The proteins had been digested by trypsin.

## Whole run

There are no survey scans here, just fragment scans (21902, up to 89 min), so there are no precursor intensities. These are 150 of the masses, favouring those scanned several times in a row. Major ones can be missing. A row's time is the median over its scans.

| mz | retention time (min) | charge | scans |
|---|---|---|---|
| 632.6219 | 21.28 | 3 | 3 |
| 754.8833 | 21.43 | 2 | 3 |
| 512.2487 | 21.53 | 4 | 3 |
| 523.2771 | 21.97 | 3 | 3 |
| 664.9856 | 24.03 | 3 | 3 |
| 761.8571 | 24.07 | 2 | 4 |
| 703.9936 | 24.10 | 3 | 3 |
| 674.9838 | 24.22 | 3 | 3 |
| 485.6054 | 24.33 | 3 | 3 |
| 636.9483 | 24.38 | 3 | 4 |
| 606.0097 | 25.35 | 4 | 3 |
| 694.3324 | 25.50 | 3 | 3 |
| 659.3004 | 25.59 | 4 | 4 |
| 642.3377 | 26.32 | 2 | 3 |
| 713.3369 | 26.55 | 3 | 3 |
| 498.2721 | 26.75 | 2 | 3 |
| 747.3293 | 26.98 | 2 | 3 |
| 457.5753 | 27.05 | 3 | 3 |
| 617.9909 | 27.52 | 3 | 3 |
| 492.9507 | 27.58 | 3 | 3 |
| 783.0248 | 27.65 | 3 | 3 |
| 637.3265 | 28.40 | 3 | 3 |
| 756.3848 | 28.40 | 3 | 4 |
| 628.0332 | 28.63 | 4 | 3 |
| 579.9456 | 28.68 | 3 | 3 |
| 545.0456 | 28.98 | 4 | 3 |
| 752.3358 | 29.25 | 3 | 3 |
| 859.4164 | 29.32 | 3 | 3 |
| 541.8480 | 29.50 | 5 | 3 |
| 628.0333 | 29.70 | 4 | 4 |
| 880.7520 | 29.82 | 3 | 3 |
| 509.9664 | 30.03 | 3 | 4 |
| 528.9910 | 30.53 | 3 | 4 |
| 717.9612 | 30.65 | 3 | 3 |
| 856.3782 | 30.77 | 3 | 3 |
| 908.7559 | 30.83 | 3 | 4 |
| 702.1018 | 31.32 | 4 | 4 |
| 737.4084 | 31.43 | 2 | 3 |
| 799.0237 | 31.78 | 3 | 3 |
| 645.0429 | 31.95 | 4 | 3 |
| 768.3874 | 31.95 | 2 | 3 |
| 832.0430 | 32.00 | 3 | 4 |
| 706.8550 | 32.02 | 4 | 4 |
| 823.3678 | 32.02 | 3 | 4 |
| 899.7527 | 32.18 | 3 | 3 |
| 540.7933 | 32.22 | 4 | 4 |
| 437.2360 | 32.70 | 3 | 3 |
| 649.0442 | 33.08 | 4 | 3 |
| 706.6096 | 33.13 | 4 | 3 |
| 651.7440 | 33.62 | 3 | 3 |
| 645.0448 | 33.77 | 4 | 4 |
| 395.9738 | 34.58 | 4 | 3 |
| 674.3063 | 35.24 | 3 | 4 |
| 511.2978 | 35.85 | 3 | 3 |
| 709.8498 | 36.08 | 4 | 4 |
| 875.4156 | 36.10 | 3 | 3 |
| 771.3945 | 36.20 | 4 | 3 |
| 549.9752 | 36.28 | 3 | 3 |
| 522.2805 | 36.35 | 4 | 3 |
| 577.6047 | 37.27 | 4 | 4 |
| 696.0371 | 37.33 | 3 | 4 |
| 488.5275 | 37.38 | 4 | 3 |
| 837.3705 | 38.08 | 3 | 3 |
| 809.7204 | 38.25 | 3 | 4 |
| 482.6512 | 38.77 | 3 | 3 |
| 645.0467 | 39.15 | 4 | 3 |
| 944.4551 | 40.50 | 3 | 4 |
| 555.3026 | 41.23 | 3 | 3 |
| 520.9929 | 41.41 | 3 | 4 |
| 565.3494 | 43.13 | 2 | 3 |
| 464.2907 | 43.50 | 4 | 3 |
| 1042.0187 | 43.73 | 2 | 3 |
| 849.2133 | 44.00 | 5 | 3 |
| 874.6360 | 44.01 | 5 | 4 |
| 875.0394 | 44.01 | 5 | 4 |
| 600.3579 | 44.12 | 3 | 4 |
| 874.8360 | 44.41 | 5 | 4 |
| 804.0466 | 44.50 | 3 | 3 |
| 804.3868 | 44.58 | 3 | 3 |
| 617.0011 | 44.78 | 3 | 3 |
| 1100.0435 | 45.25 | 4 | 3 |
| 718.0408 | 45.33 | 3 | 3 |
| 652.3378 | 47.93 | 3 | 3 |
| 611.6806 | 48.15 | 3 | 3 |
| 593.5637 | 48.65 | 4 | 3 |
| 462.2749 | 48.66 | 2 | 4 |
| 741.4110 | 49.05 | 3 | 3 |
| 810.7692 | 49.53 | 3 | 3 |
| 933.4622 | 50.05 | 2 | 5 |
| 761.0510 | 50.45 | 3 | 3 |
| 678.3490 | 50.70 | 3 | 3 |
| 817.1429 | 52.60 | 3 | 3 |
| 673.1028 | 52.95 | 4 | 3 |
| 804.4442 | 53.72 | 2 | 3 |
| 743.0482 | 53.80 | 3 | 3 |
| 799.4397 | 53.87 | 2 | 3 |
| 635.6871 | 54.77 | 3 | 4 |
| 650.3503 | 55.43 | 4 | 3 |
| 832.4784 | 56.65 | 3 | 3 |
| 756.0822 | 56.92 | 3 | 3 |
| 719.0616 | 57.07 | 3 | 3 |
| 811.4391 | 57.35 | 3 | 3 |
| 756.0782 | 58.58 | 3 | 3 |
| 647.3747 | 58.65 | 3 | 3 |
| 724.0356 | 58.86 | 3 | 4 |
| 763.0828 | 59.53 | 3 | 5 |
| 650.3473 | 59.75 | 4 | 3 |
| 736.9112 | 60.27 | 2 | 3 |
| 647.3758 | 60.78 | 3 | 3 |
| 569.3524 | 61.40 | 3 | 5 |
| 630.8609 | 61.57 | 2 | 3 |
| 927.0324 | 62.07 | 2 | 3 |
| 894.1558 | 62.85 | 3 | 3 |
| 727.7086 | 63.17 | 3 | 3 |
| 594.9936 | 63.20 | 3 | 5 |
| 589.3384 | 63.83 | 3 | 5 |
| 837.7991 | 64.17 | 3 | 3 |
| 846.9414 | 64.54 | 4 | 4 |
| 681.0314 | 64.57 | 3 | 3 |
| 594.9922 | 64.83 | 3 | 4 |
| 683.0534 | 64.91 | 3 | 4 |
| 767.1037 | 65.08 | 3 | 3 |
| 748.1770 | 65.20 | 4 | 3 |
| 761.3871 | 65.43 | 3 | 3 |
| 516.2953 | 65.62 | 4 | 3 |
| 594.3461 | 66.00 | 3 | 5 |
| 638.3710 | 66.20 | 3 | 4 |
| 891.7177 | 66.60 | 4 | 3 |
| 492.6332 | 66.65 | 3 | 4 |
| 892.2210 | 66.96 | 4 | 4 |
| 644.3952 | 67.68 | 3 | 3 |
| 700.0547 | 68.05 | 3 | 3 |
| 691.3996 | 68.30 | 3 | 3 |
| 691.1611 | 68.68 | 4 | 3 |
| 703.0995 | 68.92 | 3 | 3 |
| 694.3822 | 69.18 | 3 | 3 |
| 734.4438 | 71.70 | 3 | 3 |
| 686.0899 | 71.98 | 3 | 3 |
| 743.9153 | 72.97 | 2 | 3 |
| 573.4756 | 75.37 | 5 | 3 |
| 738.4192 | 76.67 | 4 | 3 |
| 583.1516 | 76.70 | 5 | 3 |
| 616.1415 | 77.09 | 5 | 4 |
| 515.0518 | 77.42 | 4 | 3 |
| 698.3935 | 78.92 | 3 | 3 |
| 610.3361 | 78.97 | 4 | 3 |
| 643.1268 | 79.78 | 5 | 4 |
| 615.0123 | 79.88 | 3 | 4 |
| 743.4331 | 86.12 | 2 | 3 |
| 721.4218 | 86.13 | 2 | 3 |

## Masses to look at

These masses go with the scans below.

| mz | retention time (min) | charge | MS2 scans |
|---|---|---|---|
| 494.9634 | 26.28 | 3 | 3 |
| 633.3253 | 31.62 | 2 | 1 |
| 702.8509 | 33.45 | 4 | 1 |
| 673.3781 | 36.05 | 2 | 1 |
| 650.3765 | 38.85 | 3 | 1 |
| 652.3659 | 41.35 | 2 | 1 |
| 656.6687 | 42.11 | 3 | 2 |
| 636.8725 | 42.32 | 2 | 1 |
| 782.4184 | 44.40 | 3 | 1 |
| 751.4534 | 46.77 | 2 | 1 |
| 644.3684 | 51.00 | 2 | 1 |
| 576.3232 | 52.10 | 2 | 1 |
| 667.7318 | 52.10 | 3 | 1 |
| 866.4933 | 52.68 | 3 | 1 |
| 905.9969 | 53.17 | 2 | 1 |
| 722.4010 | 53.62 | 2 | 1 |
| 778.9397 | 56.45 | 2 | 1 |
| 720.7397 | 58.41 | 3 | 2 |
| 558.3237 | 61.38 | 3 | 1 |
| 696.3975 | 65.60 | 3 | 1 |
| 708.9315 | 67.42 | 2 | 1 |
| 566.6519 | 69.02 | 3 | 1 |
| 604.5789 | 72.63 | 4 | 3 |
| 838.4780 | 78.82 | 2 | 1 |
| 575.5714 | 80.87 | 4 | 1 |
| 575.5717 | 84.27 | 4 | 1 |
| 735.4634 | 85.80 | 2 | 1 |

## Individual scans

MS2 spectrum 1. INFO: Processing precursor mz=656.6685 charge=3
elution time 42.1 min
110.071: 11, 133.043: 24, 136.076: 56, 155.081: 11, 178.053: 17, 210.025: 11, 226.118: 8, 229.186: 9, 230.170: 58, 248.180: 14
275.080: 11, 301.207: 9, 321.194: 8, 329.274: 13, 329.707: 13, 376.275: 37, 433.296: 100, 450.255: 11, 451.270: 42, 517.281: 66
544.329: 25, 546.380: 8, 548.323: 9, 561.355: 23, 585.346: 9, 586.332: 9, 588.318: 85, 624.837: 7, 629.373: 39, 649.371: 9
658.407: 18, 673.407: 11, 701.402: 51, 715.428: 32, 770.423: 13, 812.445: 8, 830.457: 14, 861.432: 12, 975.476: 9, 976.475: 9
Ions assigned:
- y1 +K[TMT6plex], 376.275
- y2 +G, 433.296
- y3 +Q, 561.355
- y4 +P, 658.407
- y4(2+), 329.707
- y5 +G, 715.428
- y6 +D, 830.457
- b1 +[TMT6plex]-A, 301.207
- b3 +TD, 517.281
- b4 +A, 588.318
- b5 +L, 701.402
- b6 +C[Carbamidomethyl], 861.432
- b7 +N, 975.476
- y3-NH3, 544.329
- y4-NH3(2+), 321.194
- y6-H2O, 812.445
- a5, 673.407
- internal GP, 155.081
- internal PQ, 226.118
- internal C[Carbamidomethyl]N, 275.080
- immonium C(cam), 133.043
- immonium Y, 136.076
- tag ion, 230.170
- b7 13C, 976.475
Proposed sequence: [TMT6plex]-ATDALC[Carbamidomethyl]NYDGPQGK[TMT6plex]
ID confidence: secure
Next best: none in contention

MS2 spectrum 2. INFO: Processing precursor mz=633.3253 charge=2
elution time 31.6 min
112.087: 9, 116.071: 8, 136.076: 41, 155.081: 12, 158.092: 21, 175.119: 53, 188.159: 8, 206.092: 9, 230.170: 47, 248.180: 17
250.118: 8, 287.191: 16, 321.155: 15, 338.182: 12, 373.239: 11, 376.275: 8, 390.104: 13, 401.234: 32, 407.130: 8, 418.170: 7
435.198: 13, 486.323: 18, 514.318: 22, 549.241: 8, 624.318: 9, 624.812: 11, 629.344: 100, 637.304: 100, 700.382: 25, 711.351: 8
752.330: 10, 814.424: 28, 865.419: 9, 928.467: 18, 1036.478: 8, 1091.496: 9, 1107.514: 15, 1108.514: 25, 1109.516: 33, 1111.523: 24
Ions assigned:
- y1 +R, 175.119
- y2 +Y, 338.182
- y5 +ANN, 637.304
- y6 +D, 752.330
- y7 +L, 865.419
- b1 +[TMT6plex]-G, 287.191
- b2 +N, 401.234
- b3 +L, 514.318
- b4 +D, 629.344
- b5 +A, 700.382
- b6 +N, 814.424
- b7 +N, 928.467
- y1-NH3, 158.092
- y2-NH3, 321.155
- y3-NH3, 435.198
- y4-NH3, 549.241
- a2, 373.239
- a3, 486.323
- parent-H2O(2+), 624.318
- parent-NH3(2+), 624.812
- immonium R-NH3, 112.087
- immonium Y, 136.076
- tag ion, 230.170
Proposed sequence: [TMT6plex]-GNLDANNYR
ID confidence: secure
Next best: none in contention

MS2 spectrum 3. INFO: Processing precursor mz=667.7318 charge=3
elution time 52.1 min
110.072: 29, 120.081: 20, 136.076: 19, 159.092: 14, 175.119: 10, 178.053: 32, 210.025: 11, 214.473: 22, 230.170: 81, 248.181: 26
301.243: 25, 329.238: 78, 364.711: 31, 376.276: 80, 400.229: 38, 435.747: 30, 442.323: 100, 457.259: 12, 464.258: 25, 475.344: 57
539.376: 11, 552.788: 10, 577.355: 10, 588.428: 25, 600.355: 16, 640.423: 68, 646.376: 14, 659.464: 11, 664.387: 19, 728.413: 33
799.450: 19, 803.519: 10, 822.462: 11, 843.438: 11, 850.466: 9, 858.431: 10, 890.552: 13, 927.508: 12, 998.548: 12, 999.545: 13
Ions assigned:
- y1 +K[TMT6plex], 376.276
- y2 +V, 475.344
- y3 +I, 588.428
- y4 +A, 659.464
- y6 +GS, 803.519
- y7 +S, 890.552
- b4, 600.355
- b6 +AG, 728.413
- b7 +A, 799.450
- b9 +AG, 927.508
- b10 +A, 998.548
- tag ion, 230.170
- b10 13C, 999.545
Proposed sequence: [TMT6plex]-AAIDAGAAGAISGSAIVK[TMT6plex]
ID confidence: secure
Next best: none in contention

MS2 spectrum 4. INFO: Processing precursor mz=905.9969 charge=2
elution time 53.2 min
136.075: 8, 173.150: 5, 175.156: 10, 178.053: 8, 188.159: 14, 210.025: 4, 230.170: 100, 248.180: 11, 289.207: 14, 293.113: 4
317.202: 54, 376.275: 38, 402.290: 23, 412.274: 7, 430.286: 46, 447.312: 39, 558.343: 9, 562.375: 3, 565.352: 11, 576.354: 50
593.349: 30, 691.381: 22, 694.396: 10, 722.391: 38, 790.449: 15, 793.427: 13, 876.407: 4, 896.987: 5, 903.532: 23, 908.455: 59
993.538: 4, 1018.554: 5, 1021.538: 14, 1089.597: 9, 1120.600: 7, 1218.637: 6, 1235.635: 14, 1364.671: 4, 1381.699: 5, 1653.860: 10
Ions assigned:
- y1 +K[TMT6plex], 376.275
- y2 +A, 447.312
- y3 +E, 576.354
- y4 +D, 691.381
- y5 +V, 790.449
- y6 +L, 903.532
- y7 +D, 1018.554
- y8 +A, 1089.597
- y9 +E, 1218.637
- y10 +Y, 1381.699
- b1 +[TMT6plex]-S, 317.202
- b2 +L, 430.286
- b3 +Y, 593.349
- b4 +E, 722.391
- b5 +A, 793.427
- b6 +D, 908.455
- b7 +L, 1021.538
- b8 +V, 1120.600
- b9 +D, 1235.635
- b10 +E, 1364.671
- y3-H2O, 558.343
- b2-H2O, 412.274
- a1, 289.207
- a2, 402.290
- a3, 565.352
- a4, 694.396
- a7, 993.538
- parent-H2O(2+), 896.987
- internal YE, 293.113
- immonium Y, 136.075
- tag ion, 230.170
Proposed sequence: [TMT6plex]-SLYEADLVDEAK[TMT6plex]
ID confidence: secure
Next best: none in contention

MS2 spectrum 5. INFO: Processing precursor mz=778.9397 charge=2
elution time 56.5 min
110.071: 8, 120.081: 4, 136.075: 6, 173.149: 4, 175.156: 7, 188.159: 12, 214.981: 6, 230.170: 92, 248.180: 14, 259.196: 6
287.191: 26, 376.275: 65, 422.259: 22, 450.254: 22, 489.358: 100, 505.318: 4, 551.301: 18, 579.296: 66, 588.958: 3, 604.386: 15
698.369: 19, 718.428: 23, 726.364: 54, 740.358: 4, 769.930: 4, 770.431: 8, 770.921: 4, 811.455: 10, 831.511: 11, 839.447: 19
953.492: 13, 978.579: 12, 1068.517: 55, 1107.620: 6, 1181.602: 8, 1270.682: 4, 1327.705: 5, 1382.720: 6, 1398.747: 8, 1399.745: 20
Ions assigned:
- y1 +K[TMT6plex], 376.275
- y2 +I, 489.358
- y3 +D, 604.386
- y4 +N, 718.428
- y5 +I, 831.511
- y6 +F, 978.579
- y7 +E, 1107.620
- y8 +Y, 1270.682
- b1 +[TMT6plex]-G, 287.191
- b2 +Y, 450.254
- b3 +E, 579.296
- b4 +F, 726.364
- b5 +I, 839.447
- b6 +N, 953.492
- b7 +D, 1068.517
- b8 +I, 1181.602
- a1, 259.196
- a2, 422.259
- a3, 551.301
- a4, 698.369
- a5, 811.455
- parent-H2O(2+), 769.930
- parent-NH3(2+), 770.431
- immonium F, 120.081
- immonium Y, 136.075
- tag ion, 230.170
Proposed sequence: [TMT6plex]-GYEFINDIK[TMT6plex]
ID confidence: secure
Next best: none in contention

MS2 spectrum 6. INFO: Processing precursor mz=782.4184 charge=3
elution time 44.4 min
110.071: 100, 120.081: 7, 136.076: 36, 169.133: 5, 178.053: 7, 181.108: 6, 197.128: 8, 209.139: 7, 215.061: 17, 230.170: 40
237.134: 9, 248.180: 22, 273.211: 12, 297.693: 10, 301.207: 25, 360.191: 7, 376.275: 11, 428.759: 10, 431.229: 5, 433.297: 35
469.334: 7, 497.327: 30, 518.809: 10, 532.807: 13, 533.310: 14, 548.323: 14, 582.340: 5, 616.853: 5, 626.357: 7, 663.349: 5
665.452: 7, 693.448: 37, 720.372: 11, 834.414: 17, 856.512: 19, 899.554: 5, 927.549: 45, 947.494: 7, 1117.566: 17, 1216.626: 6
Ions assigned:
- y1 +K[TMT6plex], 376.275
- y2 +G, 433.297
- y3 +D, 548.323
- y4 +D, 663.349
- y5 +G, 720.372
- y6 +N, 834.414
- y7 +I, 947.494
- b1 +[TMT6plex]-A, 301.207
- b3 +PV, 497.327
- b5 +PV, 693.448
- b6 +Y, 856.512
- b7 +A, 927.549
- b8(2+) +H, 532.807
- b9(2+) +V, 582.340
- y9-CH4SO, 1117.566
- b10-H2O(2+), 616.853
- a1, 273.211
- a3, 469.334
- a5, 665.452
- a7, 899.554
- internal PV-CO, 169.133
- internal PV, 197.128
- internal HV-CO, 209.139
- internal HV, 237.134
- internal PVY, 360.191
- internal PVYA, 431.229
- immonium H, 110.071
- immonium Y, 136.076
- tag ion, 230.170
- b8(2+) 13C, 533.310
Proposed sequence: [TMT6plex]-APVPVYAHVSM[Oxidation]INGDDGK[TMT6plex] picked at isotope +1
ID confidence: secure
Next best: none in contention

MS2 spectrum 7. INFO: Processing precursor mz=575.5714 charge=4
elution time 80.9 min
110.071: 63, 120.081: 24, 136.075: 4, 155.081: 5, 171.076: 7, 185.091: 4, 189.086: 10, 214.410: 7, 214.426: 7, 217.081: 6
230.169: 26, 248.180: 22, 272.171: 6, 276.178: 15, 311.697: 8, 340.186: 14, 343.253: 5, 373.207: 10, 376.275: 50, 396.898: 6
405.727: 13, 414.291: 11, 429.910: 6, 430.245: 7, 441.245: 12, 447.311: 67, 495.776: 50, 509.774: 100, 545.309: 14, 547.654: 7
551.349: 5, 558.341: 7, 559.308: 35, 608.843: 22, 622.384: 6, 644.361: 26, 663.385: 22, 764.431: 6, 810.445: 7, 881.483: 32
Ions assigned:
- y1 +K[TMT6plex], 376.275
- y2 +A, 447.311
- y4 +SE, 663.385
- y5 +T, 764.431
- b1 +[TMT6plex]-L, 343.253
- b2 +A, 414.291
- b3 +H, 551.349
- b3(2+), 276.178
- b4 +A, 622.384
- b4(2+), 311.697
- b6 +MG, 810.445
- b6(2+), 405.727
- b7 +A, 881.483
- b7(2+), 441.245
- b8(2+) +H, 509.774
- b8(3+), 340.186
- b9(2+) +V, 559.308
- b9(3+), 373.207
- b10(2+) +V, 608.843
- b11(2+) +A, 644.361
- b11(3+), 429.910
- y3-H2O, 558.341
- internal TS-H2O, 171.076
- internal TS, 189.086
- internal SE, 217.081
- immonium H, 110.071
- immonium F, 120.081
- tag ion, 230.169
- b11(3+) 13C, 430.245
Proposed sequence: [TMT6plex]-LAHAMGAHVVAFTTSEAK[TMT6plex]
ID confidence: secure
Next best: none in contention

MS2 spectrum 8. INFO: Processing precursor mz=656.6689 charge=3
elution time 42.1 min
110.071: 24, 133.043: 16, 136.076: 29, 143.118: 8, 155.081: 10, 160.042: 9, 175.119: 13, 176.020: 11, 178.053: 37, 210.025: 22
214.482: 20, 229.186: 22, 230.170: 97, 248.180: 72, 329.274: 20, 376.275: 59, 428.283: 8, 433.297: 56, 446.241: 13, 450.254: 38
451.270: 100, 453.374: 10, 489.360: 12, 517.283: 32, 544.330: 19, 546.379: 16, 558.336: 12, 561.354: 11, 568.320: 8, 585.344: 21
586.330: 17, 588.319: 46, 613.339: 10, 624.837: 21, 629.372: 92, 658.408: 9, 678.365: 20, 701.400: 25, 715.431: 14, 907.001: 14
Same precursor as scan 1 and at about the same time. Recurring here: that scan's b3, b4, b5, y1, y2, y3, y4 and y5.
Ions assigned:
- y1 +K[TMT6plex], 376.275
- y2 +G, 433.297
- y3 +Q, 561.354
- y4 +P, 658.408
- y5 +G, 715.431
- b3 +[TMT6plex]-ATD, 517.283
- b4 +A, 588.319
- b5 +L, 701.400
- y3-NH3, 544.330
- immonium C(cam), 133.043
- immonium Y, 136.076
- tag ion, 230.170
Proposed sequence: [TMT6plex]-ATDALC[Carbamidomethyl]NYDGPQGK[TMT6plex]
ID confidence: secure
Next best: none in contention

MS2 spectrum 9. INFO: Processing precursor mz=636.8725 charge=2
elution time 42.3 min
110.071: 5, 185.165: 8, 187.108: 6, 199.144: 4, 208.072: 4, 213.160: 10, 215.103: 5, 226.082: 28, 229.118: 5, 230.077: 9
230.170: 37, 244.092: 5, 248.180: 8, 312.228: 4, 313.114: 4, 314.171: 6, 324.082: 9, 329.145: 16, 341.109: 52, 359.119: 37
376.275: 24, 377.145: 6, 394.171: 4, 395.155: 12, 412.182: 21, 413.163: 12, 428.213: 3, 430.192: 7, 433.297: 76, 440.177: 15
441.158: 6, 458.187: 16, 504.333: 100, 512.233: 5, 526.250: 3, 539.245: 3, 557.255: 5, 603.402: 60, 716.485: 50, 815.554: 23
Ions assigned:
- y1 +K[TMT6plex], 376.275
- y2 +G, 433.297
- y3 +A, 504.333
- y4 +V, 603.402
- y5 +L, 716.485
- y6 +V, 815.554
- b2 +EN, 244.092
- b3 +D, 359.119
- b4 +V, 458.187
- b5 +V, 557.255
- b2-H2O, 226.082
- b3-H2O, 341.109
- b4-H2O, 440.177
- b4-NH3, 441.158
- b5-H2O, 539.245
- a4, 430.192
- internal VL-CO, 185.165
- internal DV-CO, 187.108
- internal VV, 199.144
- internal VL, 213.160
- internal DV, 215.103
- internal ND, 230.077
- internal VVL, 312.228
- internal DVV, 314.171
- internal NDV, 329.145
- internal NDVV, 428.213
- tag ion, 230.170
Proposed sequence: ENDVVLVAGK[TMT6plex]
ID confidence: secure
Next best: none in contention

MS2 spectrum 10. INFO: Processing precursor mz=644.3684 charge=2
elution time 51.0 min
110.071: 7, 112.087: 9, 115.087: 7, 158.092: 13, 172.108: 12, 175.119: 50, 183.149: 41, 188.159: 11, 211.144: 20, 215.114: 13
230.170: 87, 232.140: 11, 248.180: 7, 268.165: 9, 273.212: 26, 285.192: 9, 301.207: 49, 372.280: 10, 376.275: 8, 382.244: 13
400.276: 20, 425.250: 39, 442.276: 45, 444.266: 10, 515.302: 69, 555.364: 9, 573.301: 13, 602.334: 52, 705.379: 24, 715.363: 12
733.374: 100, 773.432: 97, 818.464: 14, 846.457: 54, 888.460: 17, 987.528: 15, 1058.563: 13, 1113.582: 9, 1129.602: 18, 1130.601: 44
Ions assigned:
- y1 +R, 175.119
- y2 +G, 232.140
- y4 +PI, 442.276
- y5 +I, 555.364
- y7 +SM, 773.432
- y8 +D, 888.460
- y9 +V, 987.528
- b1 +[TMT6plex]-A, 301.207
- b2 +V, 400.276
- b3 +D, 515.302
- b4 +S, 602.334
- b5 +M, 733.374
- b6 +I, 846.457
- y1-NH3, 158.092
- y2-NH3, 215.114
- y4-NH3, 425.250
- b5-H2O, 715.363
- a1, 273.212
- a2, 372.280
- a5, 705.379
- a6, 818.464
- internal IP-CO, 183.149
- internal IP, 211.144
- internal PIG, 268.165
- immonium R-NH3, 112.087
- tag ion, 230.170
Proposed sequence: [TMT6plex]-AVDSMIPIGR
ID confidence: secure
Next best: none in contention

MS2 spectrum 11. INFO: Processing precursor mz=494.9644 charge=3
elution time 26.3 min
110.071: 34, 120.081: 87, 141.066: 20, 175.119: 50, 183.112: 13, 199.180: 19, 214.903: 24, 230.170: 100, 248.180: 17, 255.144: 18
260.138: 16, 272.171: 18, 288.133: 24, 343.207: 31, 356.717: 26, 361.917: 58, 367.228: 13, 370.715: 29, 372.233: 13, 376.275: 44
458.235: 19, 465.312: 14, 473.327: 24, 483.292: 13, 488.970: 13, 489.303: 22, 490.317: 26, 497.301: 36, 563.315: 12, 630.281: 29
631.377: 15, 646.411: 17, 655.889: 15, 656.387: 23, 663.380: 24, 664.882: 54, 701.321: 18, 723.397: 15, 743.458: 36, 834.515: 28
Ions assigned:
- y1 +K[TMT6plex], 376.275
- y2 +N, 490.317
- y4 +GV, 646.411
- y5 +P, 743.458
- y5(2+), 372.233
- b5(2+), 370.715
- b3-NH3, 497.301
- b5-NH3, 723.397
- tag ion, 230.170
Proposed sequence: [TMT6plex]-GARPEPGVNK[TMT6plex]
ID confidence: probable
Next best: none in contention

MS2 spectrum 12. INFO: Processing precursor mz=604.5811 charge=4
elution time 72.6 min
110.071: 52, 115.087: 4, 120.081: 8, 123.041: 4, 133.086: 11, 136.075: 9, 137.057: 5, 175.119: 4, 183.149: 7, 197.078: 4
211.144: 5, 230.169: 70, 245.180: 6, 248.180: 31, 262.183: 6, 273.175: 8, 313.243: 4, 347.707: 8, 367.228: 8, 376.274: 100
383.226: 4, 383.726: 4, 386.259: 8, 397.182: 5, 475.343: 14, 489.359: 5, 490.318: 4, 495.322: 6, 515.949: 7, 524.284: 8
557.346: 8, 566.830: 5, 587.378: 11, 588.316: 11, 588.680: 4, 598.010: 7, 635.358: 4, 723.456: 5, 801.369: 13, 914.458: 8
Ions assigned: nothing assigned
Proposed sequence: none found

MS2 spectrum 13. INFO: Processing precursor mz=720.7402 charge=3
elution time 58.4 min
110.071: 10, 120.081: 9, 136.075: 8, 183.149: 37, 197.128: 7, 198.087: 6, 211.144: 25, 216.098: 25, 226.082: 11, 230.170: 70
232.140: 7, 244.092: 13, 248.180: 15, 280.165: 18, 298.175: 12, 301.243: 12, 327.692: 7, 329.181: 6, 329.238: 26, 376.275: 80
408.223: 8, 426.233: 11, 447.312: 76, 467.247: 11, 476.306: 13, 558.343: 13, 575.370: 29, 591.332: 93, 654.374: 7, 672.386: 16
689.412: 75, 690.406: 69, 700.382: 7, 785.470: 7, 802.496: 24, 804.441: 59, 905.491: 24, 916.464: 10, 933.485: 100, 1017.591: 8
Ions assigned:
- y1 +K[TMT6plex], 376.275
- y2 +A, 447.312
- y3 +Q, 575.370
- y4 +N, 689.412
- y5 +I, 802.496
- y7 +SQ, 1017.591
- b1 +[TMT6plex]-V, 329.238
- b2 +F, 476.306
- b3 +D, 591.332
- b4 +V, 690.406
- b5 +N, 804.441
- b6 +E, 933.485
- y3-NH3, 558.343
- y5-NH3, 785.470
- b4-H2O, 672.386
- b6-NH3, 916.464
- a1, 301.243
- a6, 905.491
- internal PL-CO, 183.149
- internal SQ-H2O, 198.087
- internal PL, 211.144
- internal SQ, 216.098
- internal NE-H2O, 226.082
- internal NE, 244.092
- internal PLS-H2O, 280.165
- internal PLS, 298.175
- internal LSQ, 329.181
- internal PLSQ, 426.233
- immonium F, 120.081
- tag ion, 230.170
Proposed sequence: [TMT6plex]-VFDVNEPLSQINQAK[TMT6plex]
ID confidence: secure
Next best: none in contention

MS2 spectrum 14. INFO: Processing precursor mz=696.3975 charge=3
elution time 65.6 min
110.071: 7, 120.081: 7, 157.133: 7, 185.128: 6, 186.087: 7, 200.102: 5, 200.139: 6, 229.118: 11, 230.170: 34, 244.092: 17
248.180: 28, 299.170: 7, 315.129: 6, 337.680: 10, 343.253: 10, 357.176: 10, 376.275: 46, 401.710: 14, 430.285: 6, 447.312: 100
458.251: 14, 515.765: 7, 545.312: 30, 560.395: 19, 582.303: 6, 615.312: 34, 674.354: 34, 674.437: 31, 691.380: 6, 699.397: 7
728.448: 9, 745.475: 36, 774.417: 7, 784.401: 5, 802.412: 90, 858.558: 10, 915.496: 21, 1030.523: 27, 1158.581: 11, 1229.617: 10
Ions assigned:
- y1 +K[TMT6plex], 376.275
- y2 +A, 447.312
- y3 +I, 560.395
- y4 +N, 674.437
- y5 +A, 745.475
- y6 +I, 858.558
- b1 +[TMT6plex]-I, 343.253
- b2 +S, 430.285
- b3 +D, 545.312
- b4 +E, 674.354
- b5 +Q, 802.412
- b6 +L, 915.496
- b7 +D, 1030.523
- b8 +Q, 1158.581
- b9 +A, 1229.617
- y5-NH3, 728.448
- b5-H2O, 784.401
- a5, 774.417
- internal AI-CO, 157.133
- internal AI, 185.128
- internal AN, 186.087
- internal QA, 200.102
- internal LD, 229.118
- internal DQ, 244.092
- internal IAN, 299.170
- internal DQA, 315.129
- internal QLD, 357.176
- tag ion, 230.170
Proposed sequence: [TMT6plex]-ISDEQLDQAIANIAK[TMT6plex]
ID confidence: secure
Next best: none in contention

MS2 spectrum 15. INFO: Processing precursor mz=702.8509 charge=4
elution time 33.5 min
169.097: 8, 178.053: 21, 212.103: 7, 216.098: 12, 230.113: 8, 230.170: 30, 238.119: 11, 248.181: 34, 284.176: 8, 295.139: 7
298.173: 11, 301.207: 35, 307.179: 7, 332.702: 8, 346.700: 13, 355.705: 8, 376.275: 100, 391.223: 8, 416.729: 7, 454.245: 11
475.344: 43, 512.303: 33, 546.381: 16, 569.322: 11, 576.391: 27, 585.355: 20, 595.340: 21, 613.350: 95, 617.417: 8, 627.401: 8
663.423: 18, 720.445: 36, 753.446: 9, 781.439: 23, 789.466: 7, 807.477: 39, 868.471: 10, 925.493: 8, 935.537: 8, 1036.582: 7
Ions assigned:
- y1 +K[TMT6plex], 376.275
- y2 +V, 475.344
- y3 +T, 576.391
- y4 +S, 663.423
- y5 +G, 720.445
- y6 +S, 807.477
- y7 +Q, 935.537
- y8 +T, 1036.582
- b1 +[TMT6plex]-A, 301.207
- b3 +PN, 512.303
- b4 +T, 613.350
- b6 +PA, 781.439
- b7 +S, 868.471
- b8 +G, 925.493
- y6-H2O, 789.466
- b4-H2O, 595.340
- a4, 585.355
- a6, 753.446
- internal PA, 169.097
- internal PN, 212.103
- internal NT, 216.098
- internal QT, 230.113
- tag ion, 230.170
Proposed sequence: [TMT6plex]-APNTPASGANGDGSMSQTQSGSTVK[TMT6plex]
ID confidence: secure
Next best: none in contention

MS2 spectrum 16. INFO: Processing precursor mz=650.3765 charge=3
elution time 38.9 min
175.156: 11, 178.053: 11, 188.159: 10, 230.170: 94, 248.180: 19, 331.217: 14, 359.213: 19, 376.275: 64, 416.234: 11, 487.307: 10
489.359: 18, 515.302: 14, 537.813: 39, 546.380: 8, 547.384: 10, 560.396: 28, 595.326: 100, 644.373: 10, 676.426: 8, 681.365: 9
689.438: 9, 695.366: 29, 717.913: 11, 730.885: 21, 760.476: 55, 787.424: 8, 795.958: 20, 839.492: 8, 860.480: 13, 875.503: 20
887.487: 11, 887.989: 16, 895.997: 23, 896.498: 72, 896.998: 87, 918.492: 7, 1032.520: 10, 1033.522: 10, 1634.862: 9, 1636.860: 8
Ions assigned:
- y1 +K[TMT6plex], 376.275
- y2 +L, 489.359
- y3 +A, 560.396
- y4 +E, 689.438
- y5 +A, 760.476
- y6 +D, 875.503
- y9(2+) +SK[TMT6plex]D, 717.913
- y11(2+) +GV, 795.958
- b1 +[TMT6plex]-E, 359.213
- b2 +G, 416.234
- b3 +V, 515.302
- b6(2+) +SK[TMT6plex]D, 537.813
- b7(2+) +D, 595.326
- b9(2+) +AE, 695.366
- b10(2+) +A, 730.885
- b11(2+) +L, 787.424
- a1, 331.217
- a3, 487.307
- parent-H2O(3+), 644.373
- tag ion, 230.170
Proposed sequence: [TMT6plex]-EGVSK[TMT6plex]DDAEALK[TMT6plex]
ID confidence: secure
Next best: none in contention

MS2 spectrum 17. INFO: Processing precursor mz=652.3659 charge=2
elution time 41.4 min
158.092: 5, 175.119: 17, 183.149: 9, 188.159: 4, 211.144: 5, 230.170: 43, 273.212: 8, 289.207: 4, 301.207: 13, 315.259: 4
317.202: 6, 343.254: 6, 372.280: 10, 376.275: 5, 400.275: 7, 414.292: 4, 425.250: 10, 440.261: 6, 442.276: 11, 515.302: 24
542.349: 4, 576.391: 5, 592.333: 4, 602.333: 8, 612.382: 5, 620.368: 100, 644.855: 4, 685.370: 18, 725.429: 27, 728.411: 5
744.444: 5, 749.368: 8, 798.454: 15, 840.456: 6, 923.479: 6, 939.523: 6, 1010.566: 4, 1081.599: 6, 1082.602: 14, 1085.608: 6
Relative to scan 10, the neutral mass is about 16.00 Da heavier. Shared peaks include that scan's b1, b2, b3, b4, y1 and y4. Shifted by that mass: scan 10's b5 to 749.368.
Ions assigned:
- y1 +R, 175.119
- y4 +PIG, 442.276
- b1 +[TMT6plex]-A, 301.207
- b2 +V, 400.275
- b3 +D, 515.302
- b4 +S, 602.333
- b5 +M[Oxidation], 749.368
- y1-NH3, 158.092
- y4-NH3, 425.250
- y6-NH3, 685.370
- y7-CH4SO, 725.429
- y8-CH4SO, 840.456
- y9-CH4SO, 939.523
- b6-CH4SO, 798.454
- a1, 273.212
- a2, 372.280
- parent-CH4SO(2+), 620.368
- tag ion, 230.170
Proposed sequence: [TMT6plex]-AVDSM[Oxidation]IPIGR
ID confidence: secure
Next best: none in contention

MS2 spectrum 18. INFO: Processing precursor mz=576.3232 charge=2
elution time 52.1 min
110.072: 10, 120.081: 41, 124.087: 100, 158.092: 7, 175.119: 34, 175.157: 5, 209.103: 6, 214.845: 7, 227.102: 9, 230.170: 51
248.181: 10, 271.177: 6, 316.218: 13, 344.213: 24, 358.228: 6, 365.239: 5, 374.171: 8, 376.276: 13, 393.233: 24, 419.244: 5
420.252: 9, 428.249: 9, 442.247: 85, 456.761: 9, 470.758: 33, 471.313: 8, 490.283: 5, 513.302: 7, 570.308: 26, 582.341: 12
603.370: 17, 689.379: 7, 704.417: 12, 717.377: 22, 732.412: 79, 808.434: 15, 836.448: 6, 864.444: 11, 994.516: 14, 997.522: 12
Ions assigned:
- y1 +R, 175.119
- y4 +FFI, 582.341
- y6 +PE, 808.434
- b1 +[TMT6plex]-N, 344.213
- b3 +PE, 570.308
- b4 +F, 717.377
- b5 +F, 864.444
- y1-NH3, 158.092
- y2-NH3, 271.177
- a1, 316.218
- a4, 689.379
- a5, 836.448
- internal PEF, 374.171
- immonium F, 120.081
- tag ion, 230.170
Proposed sequence: [TMT6plex]-NPEFFIR
ID confidence: secure
Next best: none in contention

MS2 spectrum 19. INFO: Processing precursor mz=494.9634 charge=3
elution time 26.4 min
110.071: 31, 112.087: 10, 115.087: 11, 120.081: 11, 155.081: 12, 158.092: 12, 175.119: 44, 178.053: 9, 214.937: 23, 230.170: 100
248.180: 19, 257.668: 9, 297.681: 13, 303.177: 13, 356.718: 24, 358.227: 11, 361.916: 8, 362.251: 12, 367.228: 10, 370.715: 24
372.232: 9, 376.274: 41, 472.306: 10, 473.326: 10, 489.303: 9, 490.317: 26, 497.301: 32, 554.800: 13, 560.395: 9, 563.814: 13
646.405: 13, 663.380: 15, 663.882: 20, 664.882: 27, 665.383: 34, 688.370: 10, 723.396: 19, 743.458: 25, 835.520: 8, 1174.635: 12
The same precursor as scan 11 and at about the same time. The peaks in common include scan 11's b5(2+), y1, y2, y4, y5 and y5(2+).
Ions assigned:
- y1 +K[TMT6plex], 376.274
- y2 +N, 490.317
- y4 +GV, 646.405
- y5 +P, 743.458
- y5(2+), 372.232
- b2 +[TMT6plex]-GA, 358.227
- b3(2+) +R, 257.668
- b5(2+) +PE, 370.715
- y2-H2O, 472.306
- b3-NH3, 497.301
- b4-NH3(2+), 297.681
- b5-NH3, 723.396
- immonium R-NH3, 112.087
- tag ion, 230.170
Proposed sequence: [TMT6plex]-GARPEPGVNK[TMT6plex]
ID confidence: secure
Next best: none in contention

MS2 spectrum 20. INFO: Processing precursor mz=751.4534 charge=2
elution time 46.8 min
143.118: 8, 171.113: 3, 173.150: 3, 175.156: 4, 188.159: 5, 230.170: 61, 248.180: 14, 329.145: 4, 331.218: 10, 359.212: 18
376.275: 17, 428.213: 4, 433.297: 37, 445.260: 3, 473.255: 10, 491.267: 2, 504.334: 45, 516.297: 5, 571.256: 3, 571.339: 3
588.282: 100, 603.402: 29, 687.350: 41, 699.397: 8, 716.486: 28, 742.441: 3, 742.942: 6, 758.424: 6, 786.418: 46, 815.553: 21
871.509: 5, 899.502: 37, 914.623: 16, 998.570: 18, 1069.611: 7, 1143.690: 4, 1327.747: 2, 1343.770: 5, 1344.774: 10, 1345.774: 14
Relative to scan 9, this peptide measures about 229.16 Da heavier. Recurring here: that scan's y1, y2, y3, y4, y5 and y6. Shifted by that mass: that scan's b2 to 473.255, b3 to 588.282, b4 to 687.350, b5 to 786.418.
Ions assigned:
- y1 +K[TMT6plex], 376.275
- y2 +G, 433.297
- y3 +A, 504.334
- y4 +V, 603.402
- y5 +L, 716.486
- y6 +V, 815.553
- y7 +V, 914.623
- y9 +ND, 1143.690
- b1 +[TMT6plex]-E, 359.212
- b2 +N, 473.255
- b3 +D, 588.282
- b4 +V, 687.350
- b5 +V, 786.418
- b6 +L, 899.502
- b7 +V, 998.570
- b8 +A, 1069.611
- b3-NH3, 571.256
- a1, 331.218
- a2, 445.260
- a5, 758.424
- a6, 871.509
- parent-H2O(2+), 742.441
- parent-NH3(2+), 742.942
- internal VA-CO, 143.118
- internal VA, 171.113
- internal NDV, 329.145
- internal NDVV, 428.213
- tag ion, 230.170
Proposed sequence: [TMT6plex]-ENDVVLVAGK[TMT6plex]
ID confidence: secure
Next best: none in contention

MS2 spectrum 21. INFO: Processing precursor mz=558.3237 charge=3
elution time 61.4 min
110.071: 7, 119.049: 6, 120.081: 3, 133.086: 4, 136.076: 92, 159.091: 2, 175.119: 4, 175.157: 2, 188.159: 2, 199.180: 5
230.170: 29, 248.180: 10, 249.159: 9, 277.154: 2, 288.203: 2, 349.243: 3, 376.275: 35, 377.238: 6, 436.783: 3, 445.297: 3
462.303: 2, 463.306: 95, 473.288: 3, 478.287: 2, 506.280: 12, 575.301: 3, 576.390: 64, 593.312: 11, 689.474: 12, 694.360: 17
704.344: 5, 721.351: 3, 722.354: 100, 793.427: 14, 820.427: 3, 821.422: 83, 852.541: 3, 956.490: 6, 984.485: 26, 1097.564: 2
Ions assigned:
- y1 +K[TMT6plex], 376.275
- y2 +S, 463.306
- y3 +L, 576.390
- y4 +I, 689.474
- y5 +Y, 852.541
- b1 +[TMT6plex]-F, 377.238
- b2 +E, 506.280
- b3 +S, 593.312
- b4 +E, 722.354
- b5 +V, 821.422
- b6 +Y, 984.485
- b7 +I, 1097.564
- y2-H2O, 445.297
- b3-H2O, 575.301
- b4-H2O, 704.344
- a1, 349.243
- a2, 478.287
- a4, 694.360
- a5, 793.427
- a6, 956.490
- internal YI-CO, 249.159
- internal YI, 277.154
- immonium F, 120.081
- immonium Y, 136.076
- tag ion, 230.170
Proposed sequence: [TMT6plex]-FESEVYILSK[TMT6plex]
ID confidence: secure
Next best: none in contention

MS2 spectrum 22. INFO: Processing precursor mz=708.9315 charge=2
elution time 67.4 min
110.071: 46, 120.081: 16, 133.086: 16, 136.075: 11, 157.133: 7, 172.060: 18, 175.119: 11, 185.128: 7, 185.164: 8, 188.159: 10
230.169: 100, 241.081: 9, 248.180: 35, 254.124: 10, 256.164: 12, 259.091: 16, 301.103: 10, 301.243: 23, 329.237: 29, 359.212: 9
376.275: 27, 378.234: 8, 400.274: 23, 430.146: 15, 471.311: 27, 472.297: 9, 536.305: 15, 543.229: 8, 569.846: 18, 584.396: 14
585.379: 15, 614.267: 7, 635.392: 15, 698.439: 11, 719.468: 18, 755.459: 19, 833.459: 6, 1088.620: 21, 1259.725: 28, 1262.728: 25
Ions assigned:
- y7, 833.459
- y10 +AAL, 1088.620
- b1 +[TMT6plex]-V, 329.237
- b2 +A, 400.274
- b3 +A, 471.311
- b4 +L, 584.396
- b5 +N, 698.439
- b6 +G, 755.459
- b9(2+) +LNR, 569.846
- a1, 301.243
- internal AAL, 256.164
- immonium F, 120.081
- tag ion, 230.169
Proposed sequence: [TMT6plex]-VAALNGLNRLF
ID confidence: secure
Next best: none in contention

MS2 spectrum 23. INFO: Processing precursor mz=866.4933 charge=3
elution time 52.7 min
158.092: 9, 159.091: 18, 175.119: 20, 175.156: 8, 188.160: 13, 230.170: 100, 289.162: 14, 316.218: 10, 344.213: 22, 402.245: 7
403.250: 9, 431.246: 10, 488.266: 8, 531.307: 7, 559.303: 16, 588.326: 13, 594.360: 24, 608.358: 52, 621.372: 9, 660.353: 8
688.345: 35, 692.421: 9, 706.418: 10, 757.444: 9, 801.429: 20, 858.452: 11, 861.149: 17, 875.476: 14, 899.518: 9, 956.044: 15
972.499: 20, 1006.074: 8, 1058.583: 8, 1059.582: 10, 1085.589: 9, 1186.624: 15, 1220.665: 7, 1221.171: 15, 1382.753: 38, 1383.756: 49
Ions assigned:
- y1 +R, 175.119
- y3 +GG, 289.162
- y4 +I, 402.245
- y5 +W, 588.326
- y9, 972.499
- y10 +I, 1085.589
- y11 +T, 1186.624
- y13 +PV, 1382.753
- b1 +[TMT6plex]-N, 344.213
- b2 +S, 431.246
- b3 +G, 488.266
- b4 +A, 559.303
- b5 +E, 688.345
- b6 +L, 801.429
- b7 +G, 858.452
- b8(2+) +K[TMT6plex], 608.358
- b10(2+) +PV, 706.418
- b15(2+), 956.044
- y1-NH3, 158.092
- a1, 316.218
- a2, 403.250
- a4, 531.307
- a5, 660.353
- immonium W, 159.091
- tag ion, 230.170
- y13 13C, 1383.756
Proposed sequence: [TMT6plex]-NSGAELGK[TMT6plex]PVTIGNNVWIGGR
ID confidence: secure
Next best: none in contention

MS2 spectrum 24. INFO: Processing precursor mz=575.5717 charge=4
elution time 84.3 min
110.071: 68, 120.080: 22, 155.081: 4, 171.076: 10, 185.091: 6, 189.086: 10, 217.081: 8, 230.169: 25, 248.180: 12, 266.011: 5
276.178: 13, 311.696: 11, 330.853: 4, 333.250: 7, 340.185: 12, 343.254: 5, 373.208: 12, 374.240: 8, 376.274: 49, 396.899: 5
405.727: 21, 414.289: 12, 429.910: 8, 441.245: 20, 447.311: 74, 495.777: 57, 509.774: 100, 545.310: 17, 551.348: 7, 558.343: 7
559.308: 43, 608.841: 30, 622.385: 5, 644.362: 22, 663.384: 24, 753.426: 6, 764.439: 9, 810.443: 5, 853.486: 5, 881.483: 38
Same precursor as scan 7, but 3 min later. The peaks in common include scan 7's b9(3+), b10(2+), b11(2+), b11(3+), y1, y2, y4 and y5.
Ions assigned:
- y1 +K[TMT6plex], 376.274
- y2 +A, 447.311
- y4 +SE, 663.384
- y5 +T, 764.439
- b1 +[TMT6plex]-L, 343.254
- b2 +A, 414.289
- b3 +H, 551.348
- b3(2+), 276.178
- b4 +A, 622.385
- b4(2+), 311.696
- b5 +M, 753.426
- b6 +G, 810.443
- b6(2+), 405.727
- b7 +A, 881.483
- b7(2+), 441.245
- b8(2+) +H, 509.774
- b8(3+), 340.185
- b9(2+) +V, 559.308
- b9(3+), 373.208
- b10(2+) +V, 608.841
- b11(2+) +A, 644.362
- b11(3+), 429.910
- y3-H2O, 558.343
- a7, 853.486
- internal TS-H2O, 171.076
- internal TS, 189.086
- internal SE, 217.081
- immonium H, 110.071
- immonium F, 120.080
- tag ion, 230.169
Proposed sequence: [TMT6plex]-LAHAMGAHVVAFTTSEAK[TMT6plex]
ID confidence: secure
Next best: none in contention

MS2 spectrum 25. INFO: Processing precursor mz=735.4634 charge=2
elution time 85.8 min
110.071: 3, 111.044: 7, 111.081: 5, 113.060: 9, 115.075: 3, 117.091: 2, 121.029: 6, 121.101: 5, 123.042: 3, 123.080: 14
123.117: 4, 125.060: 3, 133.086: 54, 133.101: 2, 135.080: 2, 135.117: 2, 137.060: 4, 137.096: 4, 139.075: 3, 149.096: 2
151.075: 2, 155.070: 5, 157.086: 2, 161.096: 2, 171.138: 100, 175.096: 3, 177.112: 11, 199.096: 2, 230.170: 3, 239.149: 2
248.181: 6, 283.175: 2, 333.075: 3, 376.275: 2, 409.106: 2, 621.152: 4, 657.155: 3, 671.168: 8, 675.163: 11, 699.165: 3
Ions assigned: nothing assigned
Proposed sequence: unknown

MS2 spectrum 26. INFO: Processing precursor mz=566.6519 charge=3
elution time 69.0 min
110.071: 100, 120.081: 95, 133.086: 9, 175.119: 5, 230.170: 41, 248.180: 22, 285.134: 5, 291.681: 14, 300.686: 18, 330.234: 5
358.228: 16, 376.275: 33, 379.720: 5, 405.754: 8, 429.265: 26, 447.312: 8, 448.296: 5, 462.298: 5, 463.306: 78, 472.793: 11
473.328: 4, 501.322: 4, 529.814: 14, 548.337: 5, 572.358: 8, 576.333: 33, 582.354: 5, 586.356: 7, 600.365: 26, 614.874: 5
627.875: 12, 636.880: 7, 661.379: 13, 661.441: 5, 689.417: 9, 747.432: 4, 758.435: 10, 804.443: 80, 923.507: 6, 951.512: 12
Ions assigned:
- y1 +K[TMT6plex], 376.275
- y2 +S, 463.306
- y3 +H, 600.365
- y3(2+), 300.686
- y4 +F, 747.432
- b1 +[TMT6plex]-Q, 358.228
- b2 +A, 429.265
- b3 +F, 576.333
- b4 +L, 689.417
- b5 +D, 804.443
- b6 +F, 951.512
- y3-H2O, 582.354
- y3-H2O(2+), 291.681
- a1, 330.234
- a3, 548.337
- internal FH, 285.134
- immonium H, 110.071
- immonium F, 120.081
- tag ion, 230.170
Proposed sequence: [TMT6plex]-QAFLDFFHSK[TMT6plex]
ID confidence: secure
Next best: none in contention

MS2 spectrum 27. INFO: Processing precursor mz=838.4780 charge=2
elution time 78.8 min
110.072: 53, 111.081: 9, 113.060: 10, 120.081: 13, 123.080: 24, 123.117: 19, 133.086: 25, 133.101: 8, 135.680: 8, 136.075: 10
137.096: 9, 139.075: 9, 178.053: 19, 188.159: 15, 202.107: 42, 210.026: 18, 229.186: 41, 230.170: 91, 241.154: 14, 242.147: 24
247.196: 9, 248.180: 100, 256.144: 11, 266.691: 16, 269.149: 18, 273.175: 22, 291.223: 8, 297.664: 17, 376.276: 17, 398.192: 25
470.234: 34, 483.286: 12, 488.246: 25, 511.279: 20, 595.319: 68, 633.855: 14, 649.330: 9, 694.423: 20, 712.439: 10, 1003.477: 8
Ions assigned: nothing assigned
Proposed sequence: unassigned

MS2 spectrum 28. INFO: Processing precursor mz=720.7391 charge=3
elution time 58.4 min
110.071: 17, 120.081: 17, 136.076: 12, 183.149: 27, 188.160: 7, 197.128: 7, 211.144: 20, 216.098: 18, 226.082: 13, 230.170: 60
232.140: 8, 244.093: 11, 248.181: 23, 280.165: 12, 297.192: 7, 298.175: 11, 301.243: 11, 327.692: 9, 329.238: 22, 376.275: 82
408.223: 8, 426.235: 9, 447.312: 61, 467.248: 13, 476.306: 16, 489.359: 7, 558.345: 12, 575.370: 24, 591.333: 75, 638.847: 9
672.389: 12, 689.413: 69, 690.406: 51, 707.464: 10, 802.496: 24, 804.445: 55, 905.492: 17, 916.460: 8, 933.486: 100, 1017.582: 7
Same precursor as scan 13 and at about the same time. Shared peaks include scan 13's b5, b6, y1, y2, y3, y4, y5 and y7.
Ions assigned:
- y1 +K[TMT6plex], 376.275
- y2 +A, 447.312
- y3 +Q, 575.370
- y4 +N, 689.413
- y5 +I, 802.496
- y7 +SQ, 1017.582
- b1 +[TMT6plex]-V, 329.238
- b2 +F, 476.306
- b3 +D, 591.333
- b4 +V, 690.406
- b5 +N, 804.445
- b6 +E, 933.486
- y3-NH3, 558.345
- b4-H2O, 672.389
- b6-NH3, 916.460
- a1, 301.243
- a6, 905.492
- internal PL-CO, 183.149
- internal PL, 211.144
- internal SQ, 216.098
- internal NE-H2O, 226.082
- internal NE, 244.093
- internal PLS-H2O, 280.165
- internal PLS, 298.175
- internal PLSQ, 426.235
- immonium F, 120.081
- tag ion, 230.170
Proposed sequence: [TMT6plex]-VFDVNEPLSQINQAK[TMT6plex]
ID confidence: secure
Next best: none in contention

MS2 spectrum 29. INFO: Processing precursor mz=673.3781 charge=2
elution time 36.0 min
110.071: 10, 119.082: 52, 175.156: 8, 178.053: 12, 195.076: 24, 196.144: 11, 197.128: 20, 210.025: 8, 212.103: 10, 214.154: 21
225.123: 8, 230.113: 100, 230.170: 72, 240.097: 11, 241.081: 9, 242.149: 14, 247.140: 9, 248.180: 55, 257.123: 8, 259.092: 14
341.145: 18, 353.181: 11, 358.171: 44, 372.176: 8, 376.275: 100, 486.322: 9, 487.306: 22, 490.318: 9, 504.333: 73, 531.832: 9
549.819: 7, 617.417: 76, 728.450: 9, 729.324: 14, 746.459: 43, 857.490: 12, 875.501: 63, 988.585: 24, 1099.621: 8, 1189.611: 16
Ions assigned:
- y1 +K[TMT6plex], 376.275
- y2 +Q, 504.333
- y3 +L, 617.417
- y4 +E, 746.459
- y5 +E, 875.501
- y6 +I, 988.585
- b2 +TQ, 230.113
- b3 +Q, 358.171
- y2-H2O, 486.322
- y2-NH3, 487.306
- y4-H2O, 728.450
- y5-H2O, 857.490
- y7-NH3, 1099.621
- y7-H2O(2+), 549.819
- b2-H2O, 212.103
- b3-NH3, 341.145
- internal QI-CO, 214.154
- internal EE-H2O, 241.081
- internal QI, 242.149
- internal QQ, 257.123
- internal EE, 259.092
- internal IEE, 372.176
- tag ion, 230.170
Proposed sequence: TQQIEELQK[TMT6plex]
ID confidence: secure
Next best: none in contention

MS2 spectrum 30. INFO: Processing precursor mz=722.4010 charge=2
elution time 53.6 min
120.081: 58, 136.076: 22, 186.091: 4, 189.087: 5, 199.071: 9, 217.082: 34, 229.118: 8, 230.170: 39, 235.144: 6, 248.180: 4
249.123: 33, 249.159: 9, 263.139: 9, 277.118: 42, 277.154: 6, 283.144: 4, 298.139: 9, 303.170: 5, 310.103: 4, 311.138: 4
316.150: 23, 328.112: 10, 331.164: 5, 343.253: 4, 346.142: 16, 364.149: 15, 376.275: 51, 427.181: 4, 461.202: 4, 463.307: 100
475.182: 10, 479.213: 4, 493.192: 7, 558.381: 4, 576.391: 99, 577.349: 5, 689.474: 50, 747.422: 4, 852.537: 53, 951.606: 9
Compared with scan 21, this peptide measures about 229.16 Da lighter. Recurring here: scan 21's y1, y2, y3, y4 and y5. Moved by the same mass: scan 21's b2 to 277.118, b3 to 364.149, b4 to 493.192.
Ions assigned:
- y1 +K[TMT6plex], 376.275
- y2 +S, 463.307
- y3 +L, 576.391
- y4 +I, 689.474
- y5 +Y, 852.537
- y6 +V, 951.606
- b2 +FE, 277.118
- b3 +S, 364.149
- b4 +E, 493.192
- y3-H2O, 558.381
- b3-H2O, 346.142
- b4-H2O, 475.182
- a2, 249.123
- internal ES-CO, 189.087
- internal ES-H2O, 199.071
- internal ES, 217.082
- internal EV, 229.118
- internal VY-CO, 235.144
- internal YI-CO, 249.159
- internal VY, 263.139
- internal YI, 277.154
- internal SEV-H2O, 298.139
- internal SEV, 316.150
- internal SEVY, 479.213
- immonium F, 120.081
- immonium Y, 136.076
- tag ion, 230.170
Proposed sequence: FESEVYILSK[TMT6plex]
ID confidence: secure
Next best: none in contention

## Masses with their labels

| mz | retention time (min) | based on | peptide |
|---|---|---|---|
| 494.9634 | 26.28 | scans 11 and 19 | [TMT6plex]-GARPEPGVNK[TMT6plex] |
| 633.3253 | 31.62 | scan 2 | [TMT6plex]-GNLDANNYR |
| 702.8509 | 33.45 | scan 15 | [TMT6plex]-APNTPASGANGDGSMSQTQSGSTVK[TMT6plex] |
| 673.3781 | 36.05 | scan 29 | TQQIEELQK[TMT6plex] |
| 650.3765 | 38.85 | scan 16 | [TMT6plex]-EGVSK[TMT6plex]DDAEALK[TMT6plex] |
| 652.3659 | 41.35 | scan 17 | [TMT6plex]-AVDSM[Oxidation]IPIGR |
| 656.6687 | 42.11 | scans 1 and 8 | [TMT6plex]-ATDALC[Carbamidomethyl]NYDGPQGK[TMT6plex] |
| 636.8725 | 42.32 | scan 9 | ENDVVLVAGK[TMT6plex] |
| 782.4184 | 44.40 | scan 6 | [TMT6plex]-APVPVYAHVSM[Oxidation]INGDDGK[TMT6plex] picked at isotope +1 |
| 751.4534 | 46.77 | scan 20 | [TMT6plex]-ENDVVLVAGK[TMT6plex] |
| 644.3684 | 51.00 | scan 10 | [TMT6plex]-AVDSMIPIGR |
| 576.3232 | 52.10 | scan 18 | [TMT6plex]-NPEFFIR |
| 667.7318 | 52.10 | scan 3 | [TMT6plex]-AAIDAGAAGAISGSAIVK[TMT6plex] |
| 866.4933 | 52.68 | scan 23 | [TMT6plex]-NSGAELGK[TMT6plex]PVTIGNNVWIGGR |
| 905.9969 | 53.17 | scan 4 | [TMT6plex]-SLYEADLVDEAK[TMT6plex] |
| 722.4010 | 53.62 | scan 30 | FESEVYILSK[TMT6plex] |
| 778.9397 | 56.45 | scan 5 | [TMT6plex]-GYEFINDIK[TMT6plex] |
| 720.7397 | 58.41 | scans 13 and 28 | [TMT6plex]-VFDVNEPLSQINQAK[TMT6plex] |
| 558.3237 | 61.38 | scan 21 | [TMT6plex]-FESEVYILSK[TMT6plex] |
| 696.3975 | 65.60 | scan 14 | [TMT6plex]-ISDEQLDQAIANIAK[TMT6plex] |
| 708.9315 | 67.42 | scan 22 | [TMT6plex]-VAALNGLNRLF |
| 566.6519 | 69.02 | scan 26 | [TMT6plex]-QAFLDFFHSK[TMT6plex] |
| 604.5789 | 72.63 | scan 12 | unknown |
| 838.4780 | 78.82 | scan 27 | unknown |
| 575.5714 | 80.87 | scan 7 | [TMT6plex]-LAHAMGAHVVAFTTSEAK[TMT6plex] |
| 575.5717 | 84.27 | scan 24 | [TMT6plex]-LAHAMGAHVVAFTTSEAK[TMT6plex] |
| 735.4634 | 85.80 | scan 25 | unknown |